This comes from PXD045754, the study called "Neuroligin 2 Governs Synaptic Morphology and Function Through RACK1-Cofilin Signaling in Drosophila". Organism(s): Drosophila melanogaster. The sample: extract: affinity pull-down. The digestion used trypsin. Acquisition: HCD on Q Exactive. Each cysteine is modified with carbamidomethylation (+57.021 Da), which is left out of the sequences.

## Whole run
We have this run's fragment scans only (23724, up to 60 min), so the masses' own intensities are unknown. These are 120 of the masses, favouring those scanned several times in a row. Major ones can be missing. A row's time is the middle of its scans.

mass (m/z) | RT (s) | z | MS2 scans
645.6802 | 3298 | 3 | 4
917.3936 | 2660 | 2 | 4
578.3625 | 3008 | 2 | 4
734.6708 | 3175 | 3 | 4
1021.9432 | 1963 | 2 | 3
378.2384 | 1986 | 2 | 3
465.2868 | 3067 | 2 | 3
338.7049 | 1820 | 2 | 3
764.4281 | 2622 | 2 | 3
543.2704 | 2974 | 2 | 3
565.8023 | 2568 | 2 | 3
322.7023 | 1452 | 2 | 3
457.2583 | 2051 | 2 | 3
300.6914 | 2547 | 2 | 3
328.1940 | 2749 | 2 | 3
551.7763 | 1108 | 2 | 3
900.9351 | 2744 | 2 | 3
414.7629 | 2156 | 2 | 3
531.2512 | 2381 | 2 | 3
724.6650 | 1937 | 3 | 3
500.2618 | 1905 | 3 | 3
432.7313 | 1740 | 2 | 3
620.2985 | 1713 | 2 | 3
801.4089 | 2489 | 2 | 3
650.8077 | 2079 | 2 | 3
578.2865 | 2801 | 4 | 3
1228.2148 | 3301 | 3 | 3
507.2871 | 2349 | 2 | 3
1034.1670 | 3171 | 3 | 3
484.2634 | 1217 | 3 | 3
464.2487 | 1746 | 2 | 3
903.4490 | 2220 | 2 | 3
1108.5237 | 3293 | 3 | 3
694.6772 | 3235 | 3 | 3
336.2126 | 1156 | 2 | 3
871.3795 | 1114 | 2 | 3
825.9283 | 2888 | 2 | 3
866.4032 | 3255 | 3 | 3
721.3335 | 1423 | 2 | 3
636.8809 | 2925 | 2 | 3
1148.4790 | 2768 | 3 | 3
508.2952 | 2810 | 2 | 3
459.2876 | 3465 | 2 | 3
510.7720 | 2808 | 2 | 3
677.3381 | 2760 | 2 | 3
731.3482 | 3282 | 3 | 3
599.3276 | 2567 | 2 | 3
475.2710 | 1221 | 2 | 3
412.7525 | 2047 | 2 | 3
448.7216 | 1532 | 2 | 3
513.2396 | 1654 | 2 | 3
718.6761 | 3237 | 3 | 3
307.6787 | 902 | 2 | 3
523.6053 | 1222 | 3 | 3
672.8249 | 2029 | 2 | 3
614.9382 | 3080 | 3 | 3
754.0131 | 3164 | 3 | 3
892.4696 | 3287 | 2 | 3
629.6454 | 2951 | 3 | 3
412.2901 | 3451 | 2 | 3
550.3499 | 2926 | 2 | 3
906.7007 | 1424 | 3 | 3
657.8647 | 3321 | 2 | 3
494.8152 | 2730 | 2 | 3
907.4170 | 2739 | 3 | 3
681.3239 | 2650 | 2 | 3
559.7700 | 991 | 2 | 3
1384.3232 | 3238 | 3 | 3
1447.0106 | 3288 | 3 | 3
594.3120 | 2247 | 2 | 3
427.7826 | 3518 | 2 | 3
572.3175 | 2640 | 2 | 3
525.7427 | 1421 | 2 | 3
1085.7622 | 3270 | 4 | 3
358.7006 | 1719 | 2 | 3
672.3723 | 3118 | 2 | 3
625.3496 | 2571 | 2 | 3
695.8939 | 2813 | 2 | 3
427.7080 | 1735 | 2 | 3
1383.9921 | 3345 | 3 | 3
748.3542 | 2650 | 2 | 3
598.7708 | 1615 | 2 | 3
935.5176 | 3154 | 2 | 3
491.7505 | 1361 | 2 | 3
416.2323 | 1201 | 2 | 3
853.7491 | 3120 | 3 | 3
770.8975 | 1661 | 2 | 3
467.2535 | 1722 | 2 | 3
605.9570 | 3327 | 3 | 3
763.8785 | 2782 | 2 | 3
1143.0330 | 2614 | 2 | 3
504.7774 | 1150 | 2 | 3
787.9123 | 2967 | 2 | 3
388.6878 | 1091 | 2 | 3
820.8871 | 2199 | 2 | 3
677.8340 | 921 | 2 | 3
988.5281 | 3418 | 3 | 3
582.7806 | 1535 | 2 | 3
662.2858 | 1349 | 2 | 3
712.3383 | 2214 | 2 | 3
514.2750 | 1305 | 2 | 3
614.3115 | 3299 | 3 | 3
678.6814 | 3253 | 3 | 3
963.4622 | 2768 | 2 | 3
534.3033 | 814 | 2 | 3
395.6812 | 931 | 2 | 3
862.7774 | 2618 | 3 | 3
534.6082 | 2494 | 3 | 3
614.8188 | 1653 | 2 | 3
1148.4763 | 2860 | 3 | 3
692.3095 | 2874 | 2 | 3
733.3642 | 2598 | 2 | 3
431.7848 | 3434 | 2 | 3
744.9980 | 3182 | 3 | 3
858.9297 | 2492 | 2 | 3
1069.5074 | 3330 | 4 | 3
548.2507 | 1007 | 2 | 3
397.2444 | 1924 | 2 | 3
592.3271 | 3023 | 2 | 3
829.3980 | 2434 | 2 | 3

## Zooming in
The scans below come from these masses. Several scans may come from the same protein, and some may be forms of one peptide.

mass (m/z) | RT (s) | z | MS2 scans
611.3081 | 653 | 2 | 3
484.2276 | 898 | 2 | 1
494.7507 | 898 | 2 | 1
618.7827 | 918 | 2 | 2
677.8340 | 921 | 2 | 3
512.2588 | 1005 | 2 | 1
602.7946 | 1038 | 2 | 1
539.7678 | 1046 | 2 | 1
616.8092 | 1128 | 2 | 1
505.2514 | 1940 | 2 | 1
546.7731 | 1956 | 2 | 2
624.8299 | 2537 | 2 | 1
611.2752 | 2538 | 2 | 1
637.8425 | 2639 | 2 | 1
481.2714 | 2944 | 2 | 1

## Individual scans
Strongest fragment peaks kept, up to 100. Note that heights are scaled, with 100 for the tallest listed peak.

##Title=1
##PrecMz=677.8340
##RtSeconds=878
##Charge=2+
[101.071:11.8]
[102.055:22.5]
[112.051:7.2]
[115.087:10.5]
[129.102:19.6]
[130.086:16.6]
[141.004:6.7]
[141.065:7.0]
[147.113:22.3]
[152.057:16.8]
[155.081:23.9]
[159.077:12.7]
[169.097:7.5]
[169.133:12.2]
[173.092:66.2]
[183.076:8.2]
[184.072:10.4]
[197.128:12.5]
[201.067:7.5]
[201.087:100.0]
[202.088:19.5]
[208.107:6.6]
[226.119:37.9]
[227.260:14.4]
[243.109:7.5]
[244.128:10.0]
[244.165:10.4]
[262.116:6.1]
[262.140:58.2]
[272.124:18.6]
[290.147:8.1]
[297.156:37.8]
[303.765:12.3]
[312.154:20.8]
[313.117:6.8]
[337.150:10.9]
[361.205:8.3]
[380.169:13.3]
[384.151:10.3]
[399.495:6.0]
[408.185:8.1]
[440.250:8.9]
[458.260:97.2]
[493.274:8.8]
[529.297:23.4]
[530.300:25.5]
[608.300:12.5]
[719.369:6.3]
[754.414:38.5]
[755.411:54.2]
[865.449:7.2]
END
Putative peptide: AEASNQPQAPVDK
Estimated probability: 0.99
Peak identities:
| m/z | ion |
|---|---|
| 101.07 | imm. Q |
| 102.06 | imm. E |
| 129.10 | y1-18 |
| 130.09 | y1-17 |
| 141.07 | internal AS-18 |
| 147.11 | y1 |
| 159.08 | internal AS |
| 169.10 | internal AP |
| 169.13 | internal PV-28 |
| 173.09 | a2 |
| 183.08 | b2-18 |
| 197.13 | internal PV |
| 201.09 | b2 |
| 226.12 | internal QP |
| 243.11 | internal NQ |
| 244.13 | a3 |
| 262.14 | y2 |
| 272.12 | b3 |
| 297.16 | internal PQA |
| 312.15 | internal PVD |
| 361.21 | y3 |
| 440.25 | y4-18 |
| 458.26 | y4 |
| 493.27 | internal PQAPV |
| 529.30 | y5 |
| 608.30 | internal PQAPVD |
| 754.41 | y7 |
| 865.45 | y8-17 |

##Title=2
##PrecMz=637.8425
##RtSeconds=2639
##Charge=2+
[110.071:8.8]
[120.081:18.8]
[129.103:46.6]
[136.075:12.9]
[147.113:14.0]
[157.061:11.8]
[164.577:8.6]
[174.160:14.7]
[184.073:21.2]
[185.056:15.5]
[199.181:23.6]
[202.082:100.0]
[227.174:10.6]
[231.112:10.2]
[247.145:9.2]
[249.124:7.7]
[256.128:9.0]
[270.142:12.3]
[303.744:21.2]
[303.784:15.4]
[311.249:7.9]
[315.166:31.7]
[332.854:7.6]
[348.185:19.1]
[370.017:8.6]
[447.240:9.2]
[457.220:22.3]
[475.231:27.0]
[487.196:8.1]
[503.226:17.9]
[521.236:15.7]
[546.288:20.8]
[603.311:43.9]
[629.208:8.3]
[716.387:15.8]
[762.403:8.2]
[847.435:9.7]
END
Putative peptide: SNIIMLGPTGSGK
Estimated probability: 0.99
Peak identities:
| m/z | ion |
|---|---|
| 129.10 | y1-18 |
| 147.11 | y1 |
| 184.07 | b2-18 |
| 185.06 | b2-17 |
| 199.18 | internal II-28 |
| 202.08 | b2 |
| 227.17 | internal II |
| 256.13 | internal GPT |
| 315.17 | b3 |
| 348.19 | y4 |
| 546.29 | y6 |
| 603.31 | y7 |
| 716.39 | y8 |
| 847.44 | y9 |

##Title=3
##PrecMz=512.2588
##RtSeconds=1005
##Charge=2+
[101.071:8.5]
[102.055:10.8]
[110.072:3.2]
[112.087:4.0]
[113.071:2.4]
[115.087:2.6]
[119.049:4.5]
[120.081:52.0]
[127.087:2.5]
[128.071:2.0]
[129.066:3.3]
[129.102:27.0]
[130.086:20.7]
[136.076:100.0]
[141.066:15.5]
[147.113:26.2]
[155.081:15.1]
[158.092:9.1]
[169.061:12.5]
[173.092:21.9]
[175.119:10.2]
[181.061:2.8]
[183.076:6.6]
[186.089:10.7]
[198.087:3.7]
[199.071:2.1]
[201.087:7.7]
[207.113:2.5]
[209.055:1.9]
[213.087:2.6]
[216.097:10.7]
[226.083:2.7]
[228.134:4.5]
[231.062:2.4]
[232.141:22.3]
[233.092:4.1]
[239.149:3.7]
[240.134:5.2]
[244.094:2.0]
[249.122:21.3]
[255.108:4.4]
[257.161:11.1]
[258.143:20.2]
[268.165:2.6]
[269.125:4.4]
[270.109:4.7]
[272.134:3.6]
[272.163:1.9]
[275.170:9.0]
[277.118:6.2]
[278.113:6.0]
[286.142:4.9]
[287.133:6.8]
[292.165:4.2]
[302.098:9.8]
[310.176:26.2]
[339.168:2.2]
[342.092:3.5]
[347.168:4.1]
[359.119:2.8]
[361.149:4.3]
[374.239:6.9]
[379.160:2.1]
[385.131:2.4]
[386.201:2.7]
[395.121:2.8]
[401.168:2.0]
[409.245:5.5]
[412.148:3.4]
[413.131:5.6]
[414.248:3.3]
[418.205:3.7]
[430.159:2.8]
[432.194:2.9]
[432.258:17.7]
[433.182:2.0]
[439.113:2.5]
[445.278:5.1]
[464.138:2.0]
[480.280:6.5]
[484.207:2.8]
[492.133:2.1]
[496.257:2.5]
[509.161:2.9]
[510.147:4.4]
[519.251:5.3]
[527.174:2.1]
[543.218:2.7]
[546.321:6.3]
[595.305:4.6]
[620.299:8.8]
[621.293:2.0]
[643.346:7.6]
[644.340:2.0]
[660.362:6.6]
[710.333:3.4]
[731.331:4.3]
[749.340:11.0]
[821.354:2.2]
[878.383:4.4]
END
Putative peptide: EAYNTAVQK
Estimated probability: 0.99
Peak identities:
| m/z | ion |
|---|---|
| 101.07 | imm. Q |
| 102.06 | a1 |
| 129.10 | y1-18 |
| 130.09 | y1-17 |
| 136.08 | imm. Y |
| 147.11 | y1 |
| 173.09 | a2 |
| 183.08 | b2-18 |
| 201.09 | b2 |
| 257.16 | y2-18 |
| 258.14 | y2-17 |
| 269.13 | internal NTA-18 |
| 275.17 | y2 |
| 287.13 | internal NTA |
| 361.15 | internal YNT-18 |
| 374.24 | y3 |
| 379.16 | internal YNT |
| 386.20 | internal NTAV |
| 445.28 | y4 |
| 546.32 | y5 |
| 643.35 | y6-17 |
| 660.36 | y6 |
| 731.33 | b7-18 |
| 749.34 | b7 |

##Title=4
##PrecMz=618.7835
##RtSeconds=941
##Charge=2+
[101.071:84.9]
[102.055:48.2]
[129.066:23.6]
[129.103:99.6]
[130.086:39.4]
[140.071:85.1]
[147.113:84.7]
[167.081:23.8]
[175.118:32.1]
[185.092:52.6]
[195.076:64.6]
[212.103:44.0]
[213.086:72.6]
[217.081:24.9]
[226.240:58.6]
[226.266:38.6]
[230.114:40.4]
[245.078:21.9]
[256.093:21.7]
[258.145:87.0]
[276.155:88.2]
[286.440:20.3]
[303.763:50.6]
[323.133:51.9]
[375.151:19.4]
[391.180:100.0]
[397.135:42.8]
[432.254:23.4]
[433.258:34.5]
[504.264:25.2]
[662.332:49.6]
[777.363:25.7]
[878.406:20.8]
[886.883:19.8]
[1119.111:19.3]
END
Putative peptide: ETQTDSAIDEK
Estimated probability: 0.99
Peak identities:
| m/z | ion |
|---|---|
| 101.07 | imm. Q |
| 102.06 | a1 |
| 129.10 | y1-18 |
| 130.09 | y1-17 |
| 147.11 | y1 |
| 213.09 | b2-18 |
| 258.15 | y2-18 |
| 276.16 | y2 |
| 375.15 | internal TDSA |
| 391.18 | y3 |
| 504.26 | y4 |
| 662.33 | y6 |
| 777.36 | y7 |
| 878.41 | y8 |

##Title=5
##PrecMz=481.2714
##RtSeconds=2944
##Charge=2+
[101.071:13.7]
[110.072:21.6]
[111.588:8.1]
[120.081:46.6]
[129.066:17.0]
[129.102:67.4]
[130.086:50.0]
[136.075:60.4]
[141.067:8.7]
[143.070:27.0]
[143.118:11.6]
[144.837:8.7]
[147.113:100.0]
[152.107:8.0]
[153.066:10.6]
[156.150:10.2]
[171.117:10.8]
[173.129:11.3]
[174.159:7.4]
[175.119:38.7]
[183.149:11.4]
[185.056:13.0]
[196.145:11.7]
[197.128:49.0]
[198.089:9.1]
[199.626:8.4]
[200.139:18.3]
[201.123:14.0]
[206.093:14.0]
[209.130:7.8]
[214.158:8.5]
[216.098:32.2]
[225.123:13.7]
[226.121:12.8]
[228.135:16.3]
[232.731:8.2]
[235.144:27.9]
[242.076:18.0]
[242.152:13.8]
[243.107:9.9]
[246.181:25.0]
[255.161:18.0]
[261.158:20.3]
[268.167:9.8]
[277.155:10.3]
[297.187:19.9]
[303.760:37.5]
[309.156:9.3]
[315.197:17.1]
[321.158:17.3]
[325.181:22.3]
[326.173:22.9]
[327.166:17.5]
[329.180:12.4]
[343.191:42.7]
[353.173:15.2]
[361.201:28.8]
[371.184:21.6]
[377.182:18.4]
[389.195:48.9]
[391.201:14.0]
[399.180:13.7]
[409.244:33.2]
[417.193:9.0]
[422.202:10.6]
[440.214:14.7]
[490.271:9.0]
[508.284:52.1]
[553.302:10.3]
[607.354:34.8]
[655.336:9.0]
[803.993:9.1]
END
Putative peptide: [Gln->pyro-Glu]-QLTNIYVK
Estimated probability: 0.99
Peak identities:
| m/z | ion |
|---|---|
| 101.07 | imm. Q |
| 129.10 | y1-18 |
| 130.09 | y1-17 |
| 136.08 | imm. Y |
| 147.11 | y1 |
| 197.13 | a2 |
| 225.12 | b2 |
| 246.18 | y2 |
| 326.17 | b3 |
| 329.18 | internal LTN |
| 409.24 | y3 |
| 422.20 | b4-18 |
| 440.21 | b4 |
| 553.30 | b5 |

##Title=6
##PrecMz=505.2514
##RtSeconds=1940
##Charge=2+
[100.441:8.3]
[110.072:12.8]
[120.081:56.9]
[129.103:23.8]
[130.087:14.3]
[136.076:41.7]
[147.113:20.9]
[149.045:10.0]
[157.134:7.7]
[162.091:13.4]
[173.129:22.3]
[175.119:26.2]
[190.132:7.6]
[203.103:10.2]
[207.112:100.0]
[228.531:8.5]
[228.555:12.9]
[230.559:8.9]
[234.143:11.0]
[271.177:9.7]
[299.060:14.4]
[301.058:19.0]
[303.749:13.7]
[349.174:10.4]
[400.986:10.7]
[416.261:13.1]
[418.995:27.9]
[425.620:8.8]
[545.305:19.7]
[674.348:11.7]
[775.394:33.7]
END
Putative peptide: SFTEEQLR
Estimated probability: 0.99
Peak identities:
| m/z | ion |
|---|---|
| 120.08 | imm. F |
| 175.12 | y1 |
| 207.11 | a2 |
| 271.18 | y2-17 |
| 416.26 | y3 |
| 545.31 | y4 |
| 674.35 | y5 |
| 775.39 | y6 |

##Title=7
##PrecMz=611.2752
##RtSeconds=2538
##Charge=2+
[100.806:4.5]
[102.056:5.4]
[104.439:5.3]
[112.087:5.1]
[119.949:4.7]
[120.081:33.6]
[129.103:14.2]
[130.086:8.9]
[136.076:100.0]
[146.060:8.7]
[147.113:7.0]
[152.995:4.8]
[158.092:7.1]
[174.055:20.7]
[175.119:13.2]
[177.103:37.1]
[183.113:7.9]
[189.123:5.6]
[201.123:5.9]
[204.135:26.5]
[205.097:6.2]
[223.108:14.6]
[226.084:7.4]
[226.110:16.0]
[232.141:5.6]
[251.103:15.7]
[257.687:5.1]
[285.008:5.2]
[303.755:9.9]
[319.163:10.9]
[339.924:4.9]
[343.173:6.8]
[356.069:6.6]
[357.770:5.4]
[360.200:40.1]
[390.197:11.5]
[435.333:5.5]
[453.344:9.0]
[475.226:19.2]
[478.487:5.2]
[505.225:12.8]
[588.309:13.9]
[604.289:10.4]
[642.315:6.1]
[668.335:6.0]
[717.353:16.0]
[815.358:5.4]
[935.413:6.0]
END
Putative peptide: GFYSYVDADGK
Estimated probability: 0.99
Peak identities:
| m/z | ion |
|---|---|
| 120.08 | imm. F |
| 129.10 | y1-18 |
| 130.09 | y1-17 |
| 136.08 | imm. Y |
| 147.11 | y1 |
| 177.10 | a2 |
| 204.14 | y2 |
| 205.10 | b2 |
| 223.11 | internal YS-28 |
| 251.10 | internal YS |
| 319.16 | y3 |
| 390.20 | y4 |
| 505.23 | y5 |
| 604.29 | y6 |

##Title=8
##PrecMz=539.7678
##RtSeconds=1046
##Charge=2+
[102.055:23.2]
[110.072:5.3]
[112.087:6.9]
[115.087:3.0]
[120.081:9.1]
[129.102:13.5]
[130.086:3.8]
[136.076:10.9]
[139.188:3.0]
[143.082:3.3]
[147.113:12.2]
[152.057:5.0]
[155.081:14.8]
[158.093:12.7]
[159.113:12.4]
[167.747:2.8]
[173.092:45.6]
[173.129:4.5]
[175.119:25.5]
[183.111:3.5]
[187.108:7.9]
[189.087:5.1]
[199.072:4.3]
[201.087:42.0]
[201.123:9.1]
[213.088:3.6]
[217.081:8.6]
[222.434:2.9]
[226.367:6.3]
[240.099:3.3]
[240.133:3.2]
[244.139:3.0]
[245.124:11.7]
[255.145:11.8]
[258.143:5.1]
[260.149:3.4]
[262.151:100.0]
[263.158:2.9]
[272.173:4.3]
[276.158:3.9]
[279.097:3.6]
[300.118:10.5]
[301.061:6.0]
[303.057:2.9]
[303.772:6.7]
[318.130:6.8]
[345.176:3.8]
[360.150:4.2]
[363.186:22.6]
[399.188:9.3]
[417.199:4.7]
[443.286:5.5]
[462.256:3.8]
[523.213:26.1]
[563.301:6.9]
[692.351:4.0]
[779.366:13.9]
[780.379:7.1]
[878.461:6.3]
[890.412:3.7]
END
Putative peptide: AEVSETVSEK
Estimated probability: 0.99
Peak identities:
| m/z | ion |
|---|---|
| 102.06 | imm. E |
| 129.10 | y1-18 |
| 130.09 | y1-17 |
| 147.11 | y1 |
| 173.09 | a2 |
| 201.09 | b2 |
| 258.14 | y2-18 |
| 276.16 | y2 |
| 300.12 | internal SET-18 |
| 318.13 | internal SET |
| 345.18 | y3-18 |
| 363.19 | y3 |
| 417.20 | internal VSET |
| 462.26 | y4 |
| 563.30 | y5 |
| 692.35 | y6 |
| 779.37 | y7 |
| 878.46 | y8 |

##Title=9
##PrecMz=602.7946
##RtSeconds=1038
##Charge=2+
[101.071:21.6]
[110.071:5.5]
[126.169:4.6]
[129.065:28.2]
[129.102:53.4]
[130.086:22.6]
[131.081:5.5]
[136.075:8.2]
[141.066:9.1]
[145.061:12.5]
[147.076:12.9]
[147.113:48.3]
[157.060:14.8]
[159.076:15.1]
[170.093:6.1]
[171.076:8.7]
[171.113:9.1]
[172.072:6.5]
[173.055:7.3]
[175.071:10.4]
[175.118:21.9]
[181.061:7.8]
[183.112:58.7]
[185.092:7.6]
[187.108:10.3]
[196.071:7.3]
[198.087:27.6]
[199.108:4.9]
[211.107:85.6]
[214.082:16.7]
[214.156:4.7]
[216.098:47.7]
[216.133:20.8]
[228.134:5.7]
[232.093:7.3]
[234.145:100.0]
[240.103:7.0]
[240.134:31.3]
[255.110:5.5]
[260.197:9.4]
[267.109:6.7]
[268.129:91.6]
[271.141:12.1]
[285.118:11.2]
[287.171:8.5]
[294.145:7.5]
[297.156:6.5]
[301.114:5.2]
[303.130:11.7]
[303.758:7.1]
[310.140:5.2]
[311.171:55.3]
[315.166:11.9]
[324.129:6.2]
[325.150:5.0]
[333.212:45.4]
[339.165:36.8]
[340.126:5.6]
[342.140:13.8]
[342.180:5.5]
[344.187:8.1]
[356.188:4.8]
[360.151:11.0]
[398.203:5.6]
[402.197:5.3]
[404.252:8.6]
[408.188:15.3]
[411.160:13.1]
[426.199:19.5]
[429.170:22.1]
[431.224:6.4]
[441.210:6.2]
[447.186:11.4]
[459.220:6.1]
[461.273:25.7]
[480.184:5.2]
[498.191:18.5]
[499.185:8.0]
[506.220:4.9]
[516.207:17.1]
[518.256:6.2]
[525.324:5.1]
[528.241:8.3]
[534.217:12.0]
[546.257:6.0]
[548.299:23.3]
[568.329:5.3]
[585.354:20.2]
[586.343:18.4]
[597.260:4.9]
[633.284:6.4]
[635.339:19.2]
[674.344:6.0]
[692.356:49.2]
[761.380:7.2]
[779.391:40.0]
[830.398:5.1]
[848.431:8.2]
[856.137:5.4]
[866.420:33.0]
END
Putative peptide: [Gln->pyro-Glu]-QVGASSGSSGAVSK
Estimated probability: 0.99
Peak identities:
| m/z | ion |
|---|---|
| 101.07 | imm. Q |
| 129.07 | internal GA |
| 129.10 | y1-18 |
| 130.09 | y1-17 |
| 131.08 | internal AS-28 |
| 141.07 | internal AS-18 |
| 145.06 | internal SG |
| 147.08 | internal SS-28 |
| 147.11 | y1 |
| 157.06 | internal SS-18 |
| 159.08 | internal AS |
| 171.11 | internal AV |
| 175.07 | internal SS |
| 183.11 | a2 |
| 187.11 | internal VS |
| 198.09 | internal GAS-18 |
| 211.11 | b2 |
| 214.08 | internal SSG-18 |
| 216.10 | internal GAS |
| 216.13 | y2-18 |
| 228.13 | internal VGA |
| 232.09 | internal SSG |
| 234.15 | y2 |
| 240.13 | a3 |
| 268.13 | b3 |
| 303.13 | internal GASS |
| 311.17 | a4 |
| 315.17 | internal VGAS |
| 333.21 | y3 |
| 339.17 | b4 |
| 398.20 | a5 |
| 404.25 | y4 |
| 408.19 | b5-18 |
| 426.20 | b5 |
| 461.27 | y5 |
| 548.30 | y6 |
| 635.34 | y7 |
| 674.34 | y8-18 |
| 692.36 | y8 |
| 761.38 | y9-18 |
| 779.39 | y9 |
| 866.42 | y10 |

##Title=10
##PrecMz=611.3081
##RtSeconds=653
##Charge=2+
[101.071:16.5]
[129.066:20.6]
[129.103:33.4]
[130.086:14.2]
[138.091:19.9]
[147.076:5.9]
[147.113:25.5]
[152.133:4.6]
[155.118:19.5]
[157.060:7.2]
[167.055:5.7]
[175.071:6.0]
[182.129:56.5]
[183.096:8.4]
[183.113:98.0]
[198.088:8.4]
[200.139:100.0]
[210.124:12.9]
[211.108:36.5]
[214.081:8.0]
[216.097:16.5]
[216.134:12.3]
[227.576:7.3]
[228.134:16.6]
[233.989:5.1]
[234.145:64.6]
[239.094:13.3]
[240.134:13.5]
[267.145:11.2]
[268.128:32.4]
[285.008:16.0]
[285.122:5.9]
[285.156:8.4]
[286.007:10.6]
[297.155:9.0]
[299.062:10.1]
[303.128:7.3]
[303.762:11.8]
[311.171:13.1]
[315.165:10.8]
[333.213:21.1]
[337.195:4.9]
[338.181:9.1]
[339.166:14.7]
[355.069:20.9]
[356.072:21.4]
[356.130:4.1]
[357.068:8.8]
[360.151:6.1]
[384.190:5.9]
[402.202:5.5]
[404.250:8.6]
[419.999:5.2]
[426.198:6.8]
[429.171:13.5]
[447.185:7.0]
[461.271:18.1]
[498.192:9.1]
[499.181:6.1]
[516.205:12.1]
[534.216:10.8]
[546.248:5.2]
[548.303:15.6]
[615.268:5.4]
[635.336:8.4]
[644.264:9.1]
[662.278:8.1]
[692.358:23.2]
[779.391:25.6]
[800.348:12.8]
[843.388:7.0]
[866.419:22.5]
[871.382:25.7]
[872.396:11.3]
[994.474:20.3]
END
Against scan 9, the neutral mass is about 17.03 Da heavier. Recurring here: that scan's y3, y4, y5, y6, y7, y8, y9 and y10. Shifted by that mass: that scan's b2 to 228.13, b3 to 285.16.
Putative peptide: QVGASSGSSGAVSK
Estimated probability: 0.99
Peak identities:
| m/z | ion |
|---|---|
| 101.07 | a1 |
| 129.07 | internal GA |
| 129.10 | y1-18 |
| 130.09 | y1-17 |
| 147.08 | internal SS-28 |
| 147.11 | y1 |
| 157.06 | internal SS-18 |
| 175.07 | internal SS |
| 198.09 | internal GAS-18 |
| 200.14 | a2 |
| 210.12 | b2-18 |
| 211.11 | b2-17 |
| 216.10 | internal GAS |
| 216.13 | y2-18 |
| 228.13 | b2 |
| 234.15 | y2 |
| 267.15 | b3-18 |
| 268.13 | b3-17 |
| 285.16 | b3 |
| 303.13 | internal GASS |
| 315.17 | internal VGAS |
| 333.21 | y3 |
| 338.18 | b4-18 |
| 339.17 | b4-17 |
| 404.25 | y4 |
| 426.20 | b5-17 |
| 461.27 | y5 |
| 548.30 | y6 |
| 635.34 | y7 |
| 692.36 | y8 |
| 779.39 | y9 |
| 800.35 | b10-18 |
| 866.42 | y10 |
| 871.38 | b11-18 |
| 994.47 | y12 |

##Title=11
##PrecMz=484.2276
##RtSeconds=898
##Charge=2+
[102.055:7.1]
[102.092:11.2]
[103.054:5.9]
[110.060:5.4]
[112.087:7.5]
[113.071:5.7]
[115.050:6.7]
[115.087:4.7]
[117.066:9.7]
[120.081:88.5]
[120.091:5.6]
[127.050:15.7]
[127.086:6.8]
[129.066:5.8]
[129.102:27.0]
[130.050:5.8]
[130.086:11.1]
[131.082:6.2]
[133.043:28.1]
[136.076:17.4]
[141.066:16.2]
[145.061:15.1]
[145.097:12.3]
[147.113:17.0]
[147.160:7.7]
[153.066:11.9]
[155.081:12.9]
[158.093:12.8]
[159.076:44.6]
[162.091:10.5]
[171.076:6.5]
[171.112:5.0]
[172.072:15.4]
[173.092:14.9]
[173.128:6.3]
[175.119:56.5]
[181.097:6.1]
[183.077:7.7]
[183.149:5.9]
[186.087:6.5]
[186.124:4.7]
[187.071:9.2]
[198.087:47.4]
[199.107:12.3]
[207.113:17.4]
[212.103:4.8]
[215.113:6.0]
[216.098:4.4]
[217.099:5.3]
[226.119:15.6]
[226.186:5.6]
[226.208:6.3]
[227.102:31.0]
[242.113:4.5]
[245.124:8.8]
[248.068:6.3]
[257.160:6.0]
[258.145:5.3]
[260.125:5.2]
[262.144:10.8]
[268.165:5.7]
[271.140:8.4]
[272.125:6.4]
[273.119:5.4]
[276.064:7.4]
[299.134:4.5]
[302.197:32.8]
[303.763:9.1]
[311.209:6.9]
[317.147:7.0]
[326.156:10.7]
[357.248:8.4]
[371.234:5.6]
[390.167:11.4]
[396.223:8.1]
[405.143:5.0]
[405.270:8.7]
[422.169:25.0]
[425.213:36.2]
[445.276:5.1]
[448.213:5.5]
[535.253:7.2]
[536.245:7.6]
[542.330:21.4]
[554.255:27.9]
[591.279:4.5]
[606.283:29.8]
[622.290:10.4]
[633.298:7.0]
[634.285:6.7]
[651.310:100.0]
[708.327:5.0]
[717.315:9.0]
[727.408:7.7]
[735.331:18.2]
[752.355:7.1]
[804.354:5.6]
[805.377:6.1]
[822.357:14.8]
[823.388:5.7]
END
Putative peptide: GSATPEYSR
Estimated probability: 0.99
Peak identities:
| m/z | ion |
|---|---|
| 102.06 | imm. E |
| 112.09 | imm. R-17 |
| 117.07 | a2 |
| 127.05 | b2-18 |
| 136.08 | imm. Y |
| 145.06 | b2 |
| 158.09 | y1-17 |
| 175.12 | y1 |
| 198.09 | b3-18 |
| 216.10 | b3 |
| 242.11 | internal SAT-18 |
| 245.12 | y2-17 |
| 260.13 | internal SAT |
| 299.13 | b4-18 |
| 317.15 | b4 |
| 326.16 | y5^2 |
| 390.17 | internal PEY |
| 425.21 | y3 |
| 536.25 | y4-18 |
| 554.26 | y4 |
| 633.30 | y5-18 |
| 634.29 | y5-17 |
| 651.31 | y5 |
| 735.33 | y6-17 |
| 752.36 | y6 |
| 805.38 | y7-18 |
| 823.39 | y7 |

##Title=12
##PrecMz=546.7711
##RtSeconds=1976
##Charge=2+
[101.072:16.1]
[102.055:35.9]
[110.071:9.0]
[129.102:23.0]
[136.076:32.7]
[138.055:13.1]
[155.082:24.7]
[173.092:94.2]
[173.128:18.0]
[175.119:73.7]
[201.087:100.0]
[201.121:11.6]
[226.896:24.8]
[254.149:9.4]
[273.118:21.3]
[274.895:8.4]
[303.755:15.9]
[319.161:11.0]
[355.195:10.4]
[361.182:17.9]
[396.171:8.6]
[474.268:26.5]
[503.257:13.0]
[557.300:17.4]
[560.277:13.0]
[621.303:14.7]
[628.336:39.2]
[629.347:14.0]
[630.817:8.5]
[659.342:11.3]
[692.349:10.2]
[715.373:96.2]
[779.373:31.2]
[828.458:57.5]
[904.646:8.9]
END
Putative peptide: AELSAM[Oxidation]LADR
Estimated probability: 0.99
Peak identities:
| m/z | ion |
|---|---|
| 102.06 | imm. E |
| 173.09 | a2 |
| 175.12 | y1 |
| 201.09 | b2 |
| 273.12 | y2-17 |
| 361.18 | y3 |
| 474.27 | y4 |
| 621.30 | y5 |
| 692.35 | y6 |
| 715.37 | y7-64 |
| 779.37 | y7 |
| 828.46 | y8-64 |

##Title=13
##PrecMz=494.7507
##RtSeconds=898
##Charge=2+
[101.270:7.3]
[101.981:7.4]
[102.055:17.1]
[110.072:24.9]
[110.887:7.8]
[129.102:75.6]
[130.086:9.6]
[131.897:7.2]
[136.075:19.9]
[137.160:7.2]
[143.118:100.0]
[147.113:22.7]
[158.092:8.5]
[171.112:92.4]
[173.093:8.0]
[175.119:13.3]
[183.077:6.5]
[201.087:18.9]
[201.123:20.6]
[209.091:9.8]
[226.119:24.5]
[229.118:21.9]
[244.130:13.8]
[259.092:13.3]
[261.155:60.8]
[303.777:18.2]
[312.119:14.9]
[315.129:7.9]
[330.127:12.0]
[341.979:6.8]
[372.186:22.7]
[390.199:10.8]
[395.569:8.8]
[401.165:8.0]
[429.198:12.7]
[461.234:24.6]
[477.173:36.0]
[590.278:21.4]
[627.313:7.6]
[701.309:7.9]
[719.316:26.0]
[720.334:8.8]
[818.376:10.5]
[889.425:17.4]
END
Putative peptide: VAVEEAENK
Estimated probability: 0.99
Peak identities:
| m/z | ion |
|---|---|
| 102.06 | imm. E |
| 129.10 | y1-18 |
| 130.09 | y1-17 |
| 143.12 | a2 |
| 147.11 | y1 |
| 171.11 | b2 |
| 173.09 | internal EA-28 |
| 183.08 | internal EA-18 |
| 201.09 | internal EA |
| 201.12 | internal VE-28 |
| 229.12 | internal VE |
| 244.13 | y2-17 |
| 259.09 | internal EE |
| 261.16 | y2 |
| 312.12 | internal EEA-18 |
| 315.13 | internal AEN |
| 330.13 | internal EEA |
| 372.19 | y3-18 |
| 390.20 | y3 |
| 429.20 | internal AVEE |
| 461.23 | y4 |
| 590.28 | y5 |
| 701.31 | y6-18 |
| 719.32 | y6 |
| 889.43 | y8 |

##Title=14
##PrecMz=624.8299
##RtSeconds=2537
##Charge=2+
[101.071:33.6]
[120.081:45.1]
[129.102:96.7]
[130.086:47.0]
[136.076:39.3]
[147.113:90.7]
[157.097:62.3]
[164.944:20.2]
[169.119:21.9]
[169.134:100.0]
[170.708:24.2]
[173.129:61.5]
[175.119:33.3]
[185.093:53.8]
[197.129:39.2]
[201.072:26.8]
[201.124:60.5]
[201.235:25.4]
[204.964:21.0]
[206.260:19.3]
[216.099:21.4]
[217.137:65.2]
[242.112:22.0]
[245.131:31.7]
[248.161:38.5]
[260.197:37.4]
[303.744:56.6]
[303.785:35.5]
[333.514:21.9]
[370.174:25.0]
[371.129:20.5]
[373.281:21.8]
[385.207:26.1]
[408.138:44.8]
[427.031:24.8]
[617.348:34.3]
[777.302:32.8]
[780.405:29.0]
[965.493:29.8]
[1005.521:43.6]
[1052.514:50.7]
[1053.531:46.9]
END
Putative peptide: VPSGQYEDILK
Estimated probability: 0.99
Peak identities:
| m/z | ion |
|---|---|
| 101.07 | imm. Q |
| 129.10 | y1-18 |
| 130.09 | y1-17 |
| 136.08 | imm. Y |
| 147.11 | y1 |
| 169.13 | a2 |
| 197.13 | b2 |
| 242.11 | internal PSG |
| 260.20 | y2 |
| 370.17 | internal PSGQ |
| 373.28 | y3 |
| 408.14 | internal YED |
| 617.35 | y5 |
| 780.41 | y6 |
| 965.49 | y8 |
| 1052.51 | y9 |

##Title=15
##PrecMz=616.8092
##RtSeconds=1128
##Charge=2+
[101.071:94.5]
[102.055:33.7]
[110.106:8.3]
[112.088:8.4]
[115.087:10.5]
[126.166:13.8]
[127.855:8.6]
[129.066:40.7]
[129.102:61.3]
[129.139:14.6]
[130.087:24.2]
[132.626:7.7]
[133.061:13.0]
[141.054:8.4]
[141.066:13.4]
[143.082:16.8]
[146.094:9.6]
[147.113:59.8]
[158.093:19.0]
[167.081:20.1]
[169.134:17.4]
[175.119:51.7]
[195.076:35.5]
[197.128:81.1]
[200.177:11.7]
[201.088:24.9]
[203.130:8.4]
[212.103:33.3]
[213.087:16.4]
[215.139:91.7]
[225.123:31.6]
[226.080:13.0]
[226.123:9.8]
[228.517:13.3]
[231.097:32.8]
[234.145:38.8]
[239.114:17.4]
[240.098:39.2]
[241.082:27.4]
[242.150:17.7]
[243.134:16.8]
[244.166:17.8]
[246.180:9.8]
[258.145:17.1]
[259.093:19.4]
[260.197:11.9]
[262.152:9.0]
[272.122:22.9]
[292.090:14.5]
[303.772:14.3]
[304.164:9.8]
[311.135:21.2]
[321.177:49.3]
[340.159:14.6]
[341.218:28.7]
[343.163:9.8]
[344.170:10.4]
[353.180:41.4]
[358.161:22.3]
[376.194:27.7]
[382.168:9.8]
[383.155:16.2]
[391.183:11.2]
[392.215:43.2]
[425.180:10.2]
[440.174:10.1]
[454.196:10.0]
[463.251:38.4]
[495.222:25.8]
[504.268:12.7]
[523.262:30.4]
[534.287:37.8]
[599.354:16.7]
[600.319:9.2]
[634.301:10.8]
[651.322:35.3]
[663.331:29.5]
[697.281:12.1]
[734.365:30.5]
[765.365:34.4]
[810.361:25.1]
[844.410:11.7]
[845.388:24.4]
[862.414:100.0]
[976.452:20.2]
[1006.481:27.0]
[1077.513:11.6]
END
Putative peptide: ELQQAEAAASSK
Estimated probability: 0.99
Peak identities:
| m/z | ion |
|---|---|
| 101.07 | imm. Q |
| 102.06 | a1 |
| 129.10 | y1-18 |
| 130.09 | y1-17 |
| 147.11 | y1 |
| 215.14 | a2 |
| 225.12 | b2-18 |
| 234.15 | y2 |
| 243.13 | b2 |
| 272.12 | internal AEA |
| 321.18 | y3 |
| 343.16 | internal AEAA |
| 353.18 | b3-18 |
| 392.22 | y4 |
| 463.25 | y5 |
| 534.29 | y6 |
| 663.33 | y7 |
| 734.37 | y8 |
| 844.41 | y9-18 |

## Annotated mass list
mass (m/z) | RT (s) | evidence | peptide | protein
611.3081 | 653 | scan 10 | QVGASSGSSGAVSK | Hsp23
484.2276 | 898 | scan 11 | GSATPEYSR | ClpX
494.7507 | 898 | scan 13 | VAVEEAENK | Strn-Mlck
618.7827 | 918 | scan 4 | ETQTDSAIDEK | Strn-Mlck
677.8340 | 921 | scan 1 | AEASNQPQAPVDK | Cpr72Ec
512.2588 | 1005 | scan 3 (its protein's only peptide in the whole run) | EAYNTAVQK | Hem (rests on one peptide)
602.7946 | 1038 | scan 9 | [Gln->pyro-Glu]-QVGASSGSSGAVSK | Hsp23
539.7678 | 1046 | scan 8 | AEVSETVSEK | Strn-Mlck
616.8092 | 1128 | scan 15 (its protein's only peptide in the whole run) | ELQQAEAAASSK | bonsai (rests on one peptide)
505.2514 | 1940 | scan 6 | SFTEEQLR | GH21596p (Q9I7J0)
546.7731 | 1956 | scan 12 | AELSAM[Oxidation]LADR | Cpr72Ec
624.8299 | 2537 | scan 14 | VPSGQYEDILK | GH21596p (Q9I7J0)
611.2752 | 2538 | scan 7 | GFYSYVDADGK | Cpr72Ec
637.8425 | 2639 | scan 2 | SNIIMLGPTGSGK | ClpX
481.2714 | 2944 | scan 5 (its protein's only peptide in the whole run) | [Gln->pyro-Glu]-QLTNIYVK | ClpP (rests on one peptide)

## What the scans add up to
- Scans 1, 7 and 12: 3 peptides of Cuticular protein 72Ec (Cpr72Ec, Q9VV46). These scans cover residues 62-72, 88-100 and 175-184 of its 429 residues.
- Scans 2 and 11: 2 peptides of Caseinolytic protease chaperone subunit, isoform C (ClpX, A0A0B4LID7). These scans cover residues 328-340 and 631-639 of its 679 residues.
- Scans 4, 8 and 13: 3 peptides of Stretchin-Mlck, isoform U (Strn-Mlck, A0A0B4KG35). These scans cover residues 3673-3683, 3687-3696 and 6630-6638 of its 8255 residues.
- Scans 6 and 14: 2 peptides of GH21596p (Dmel\CG5023, Q9I7J0). These scans cover residues 24-34 and 132-139 of its 169 residues.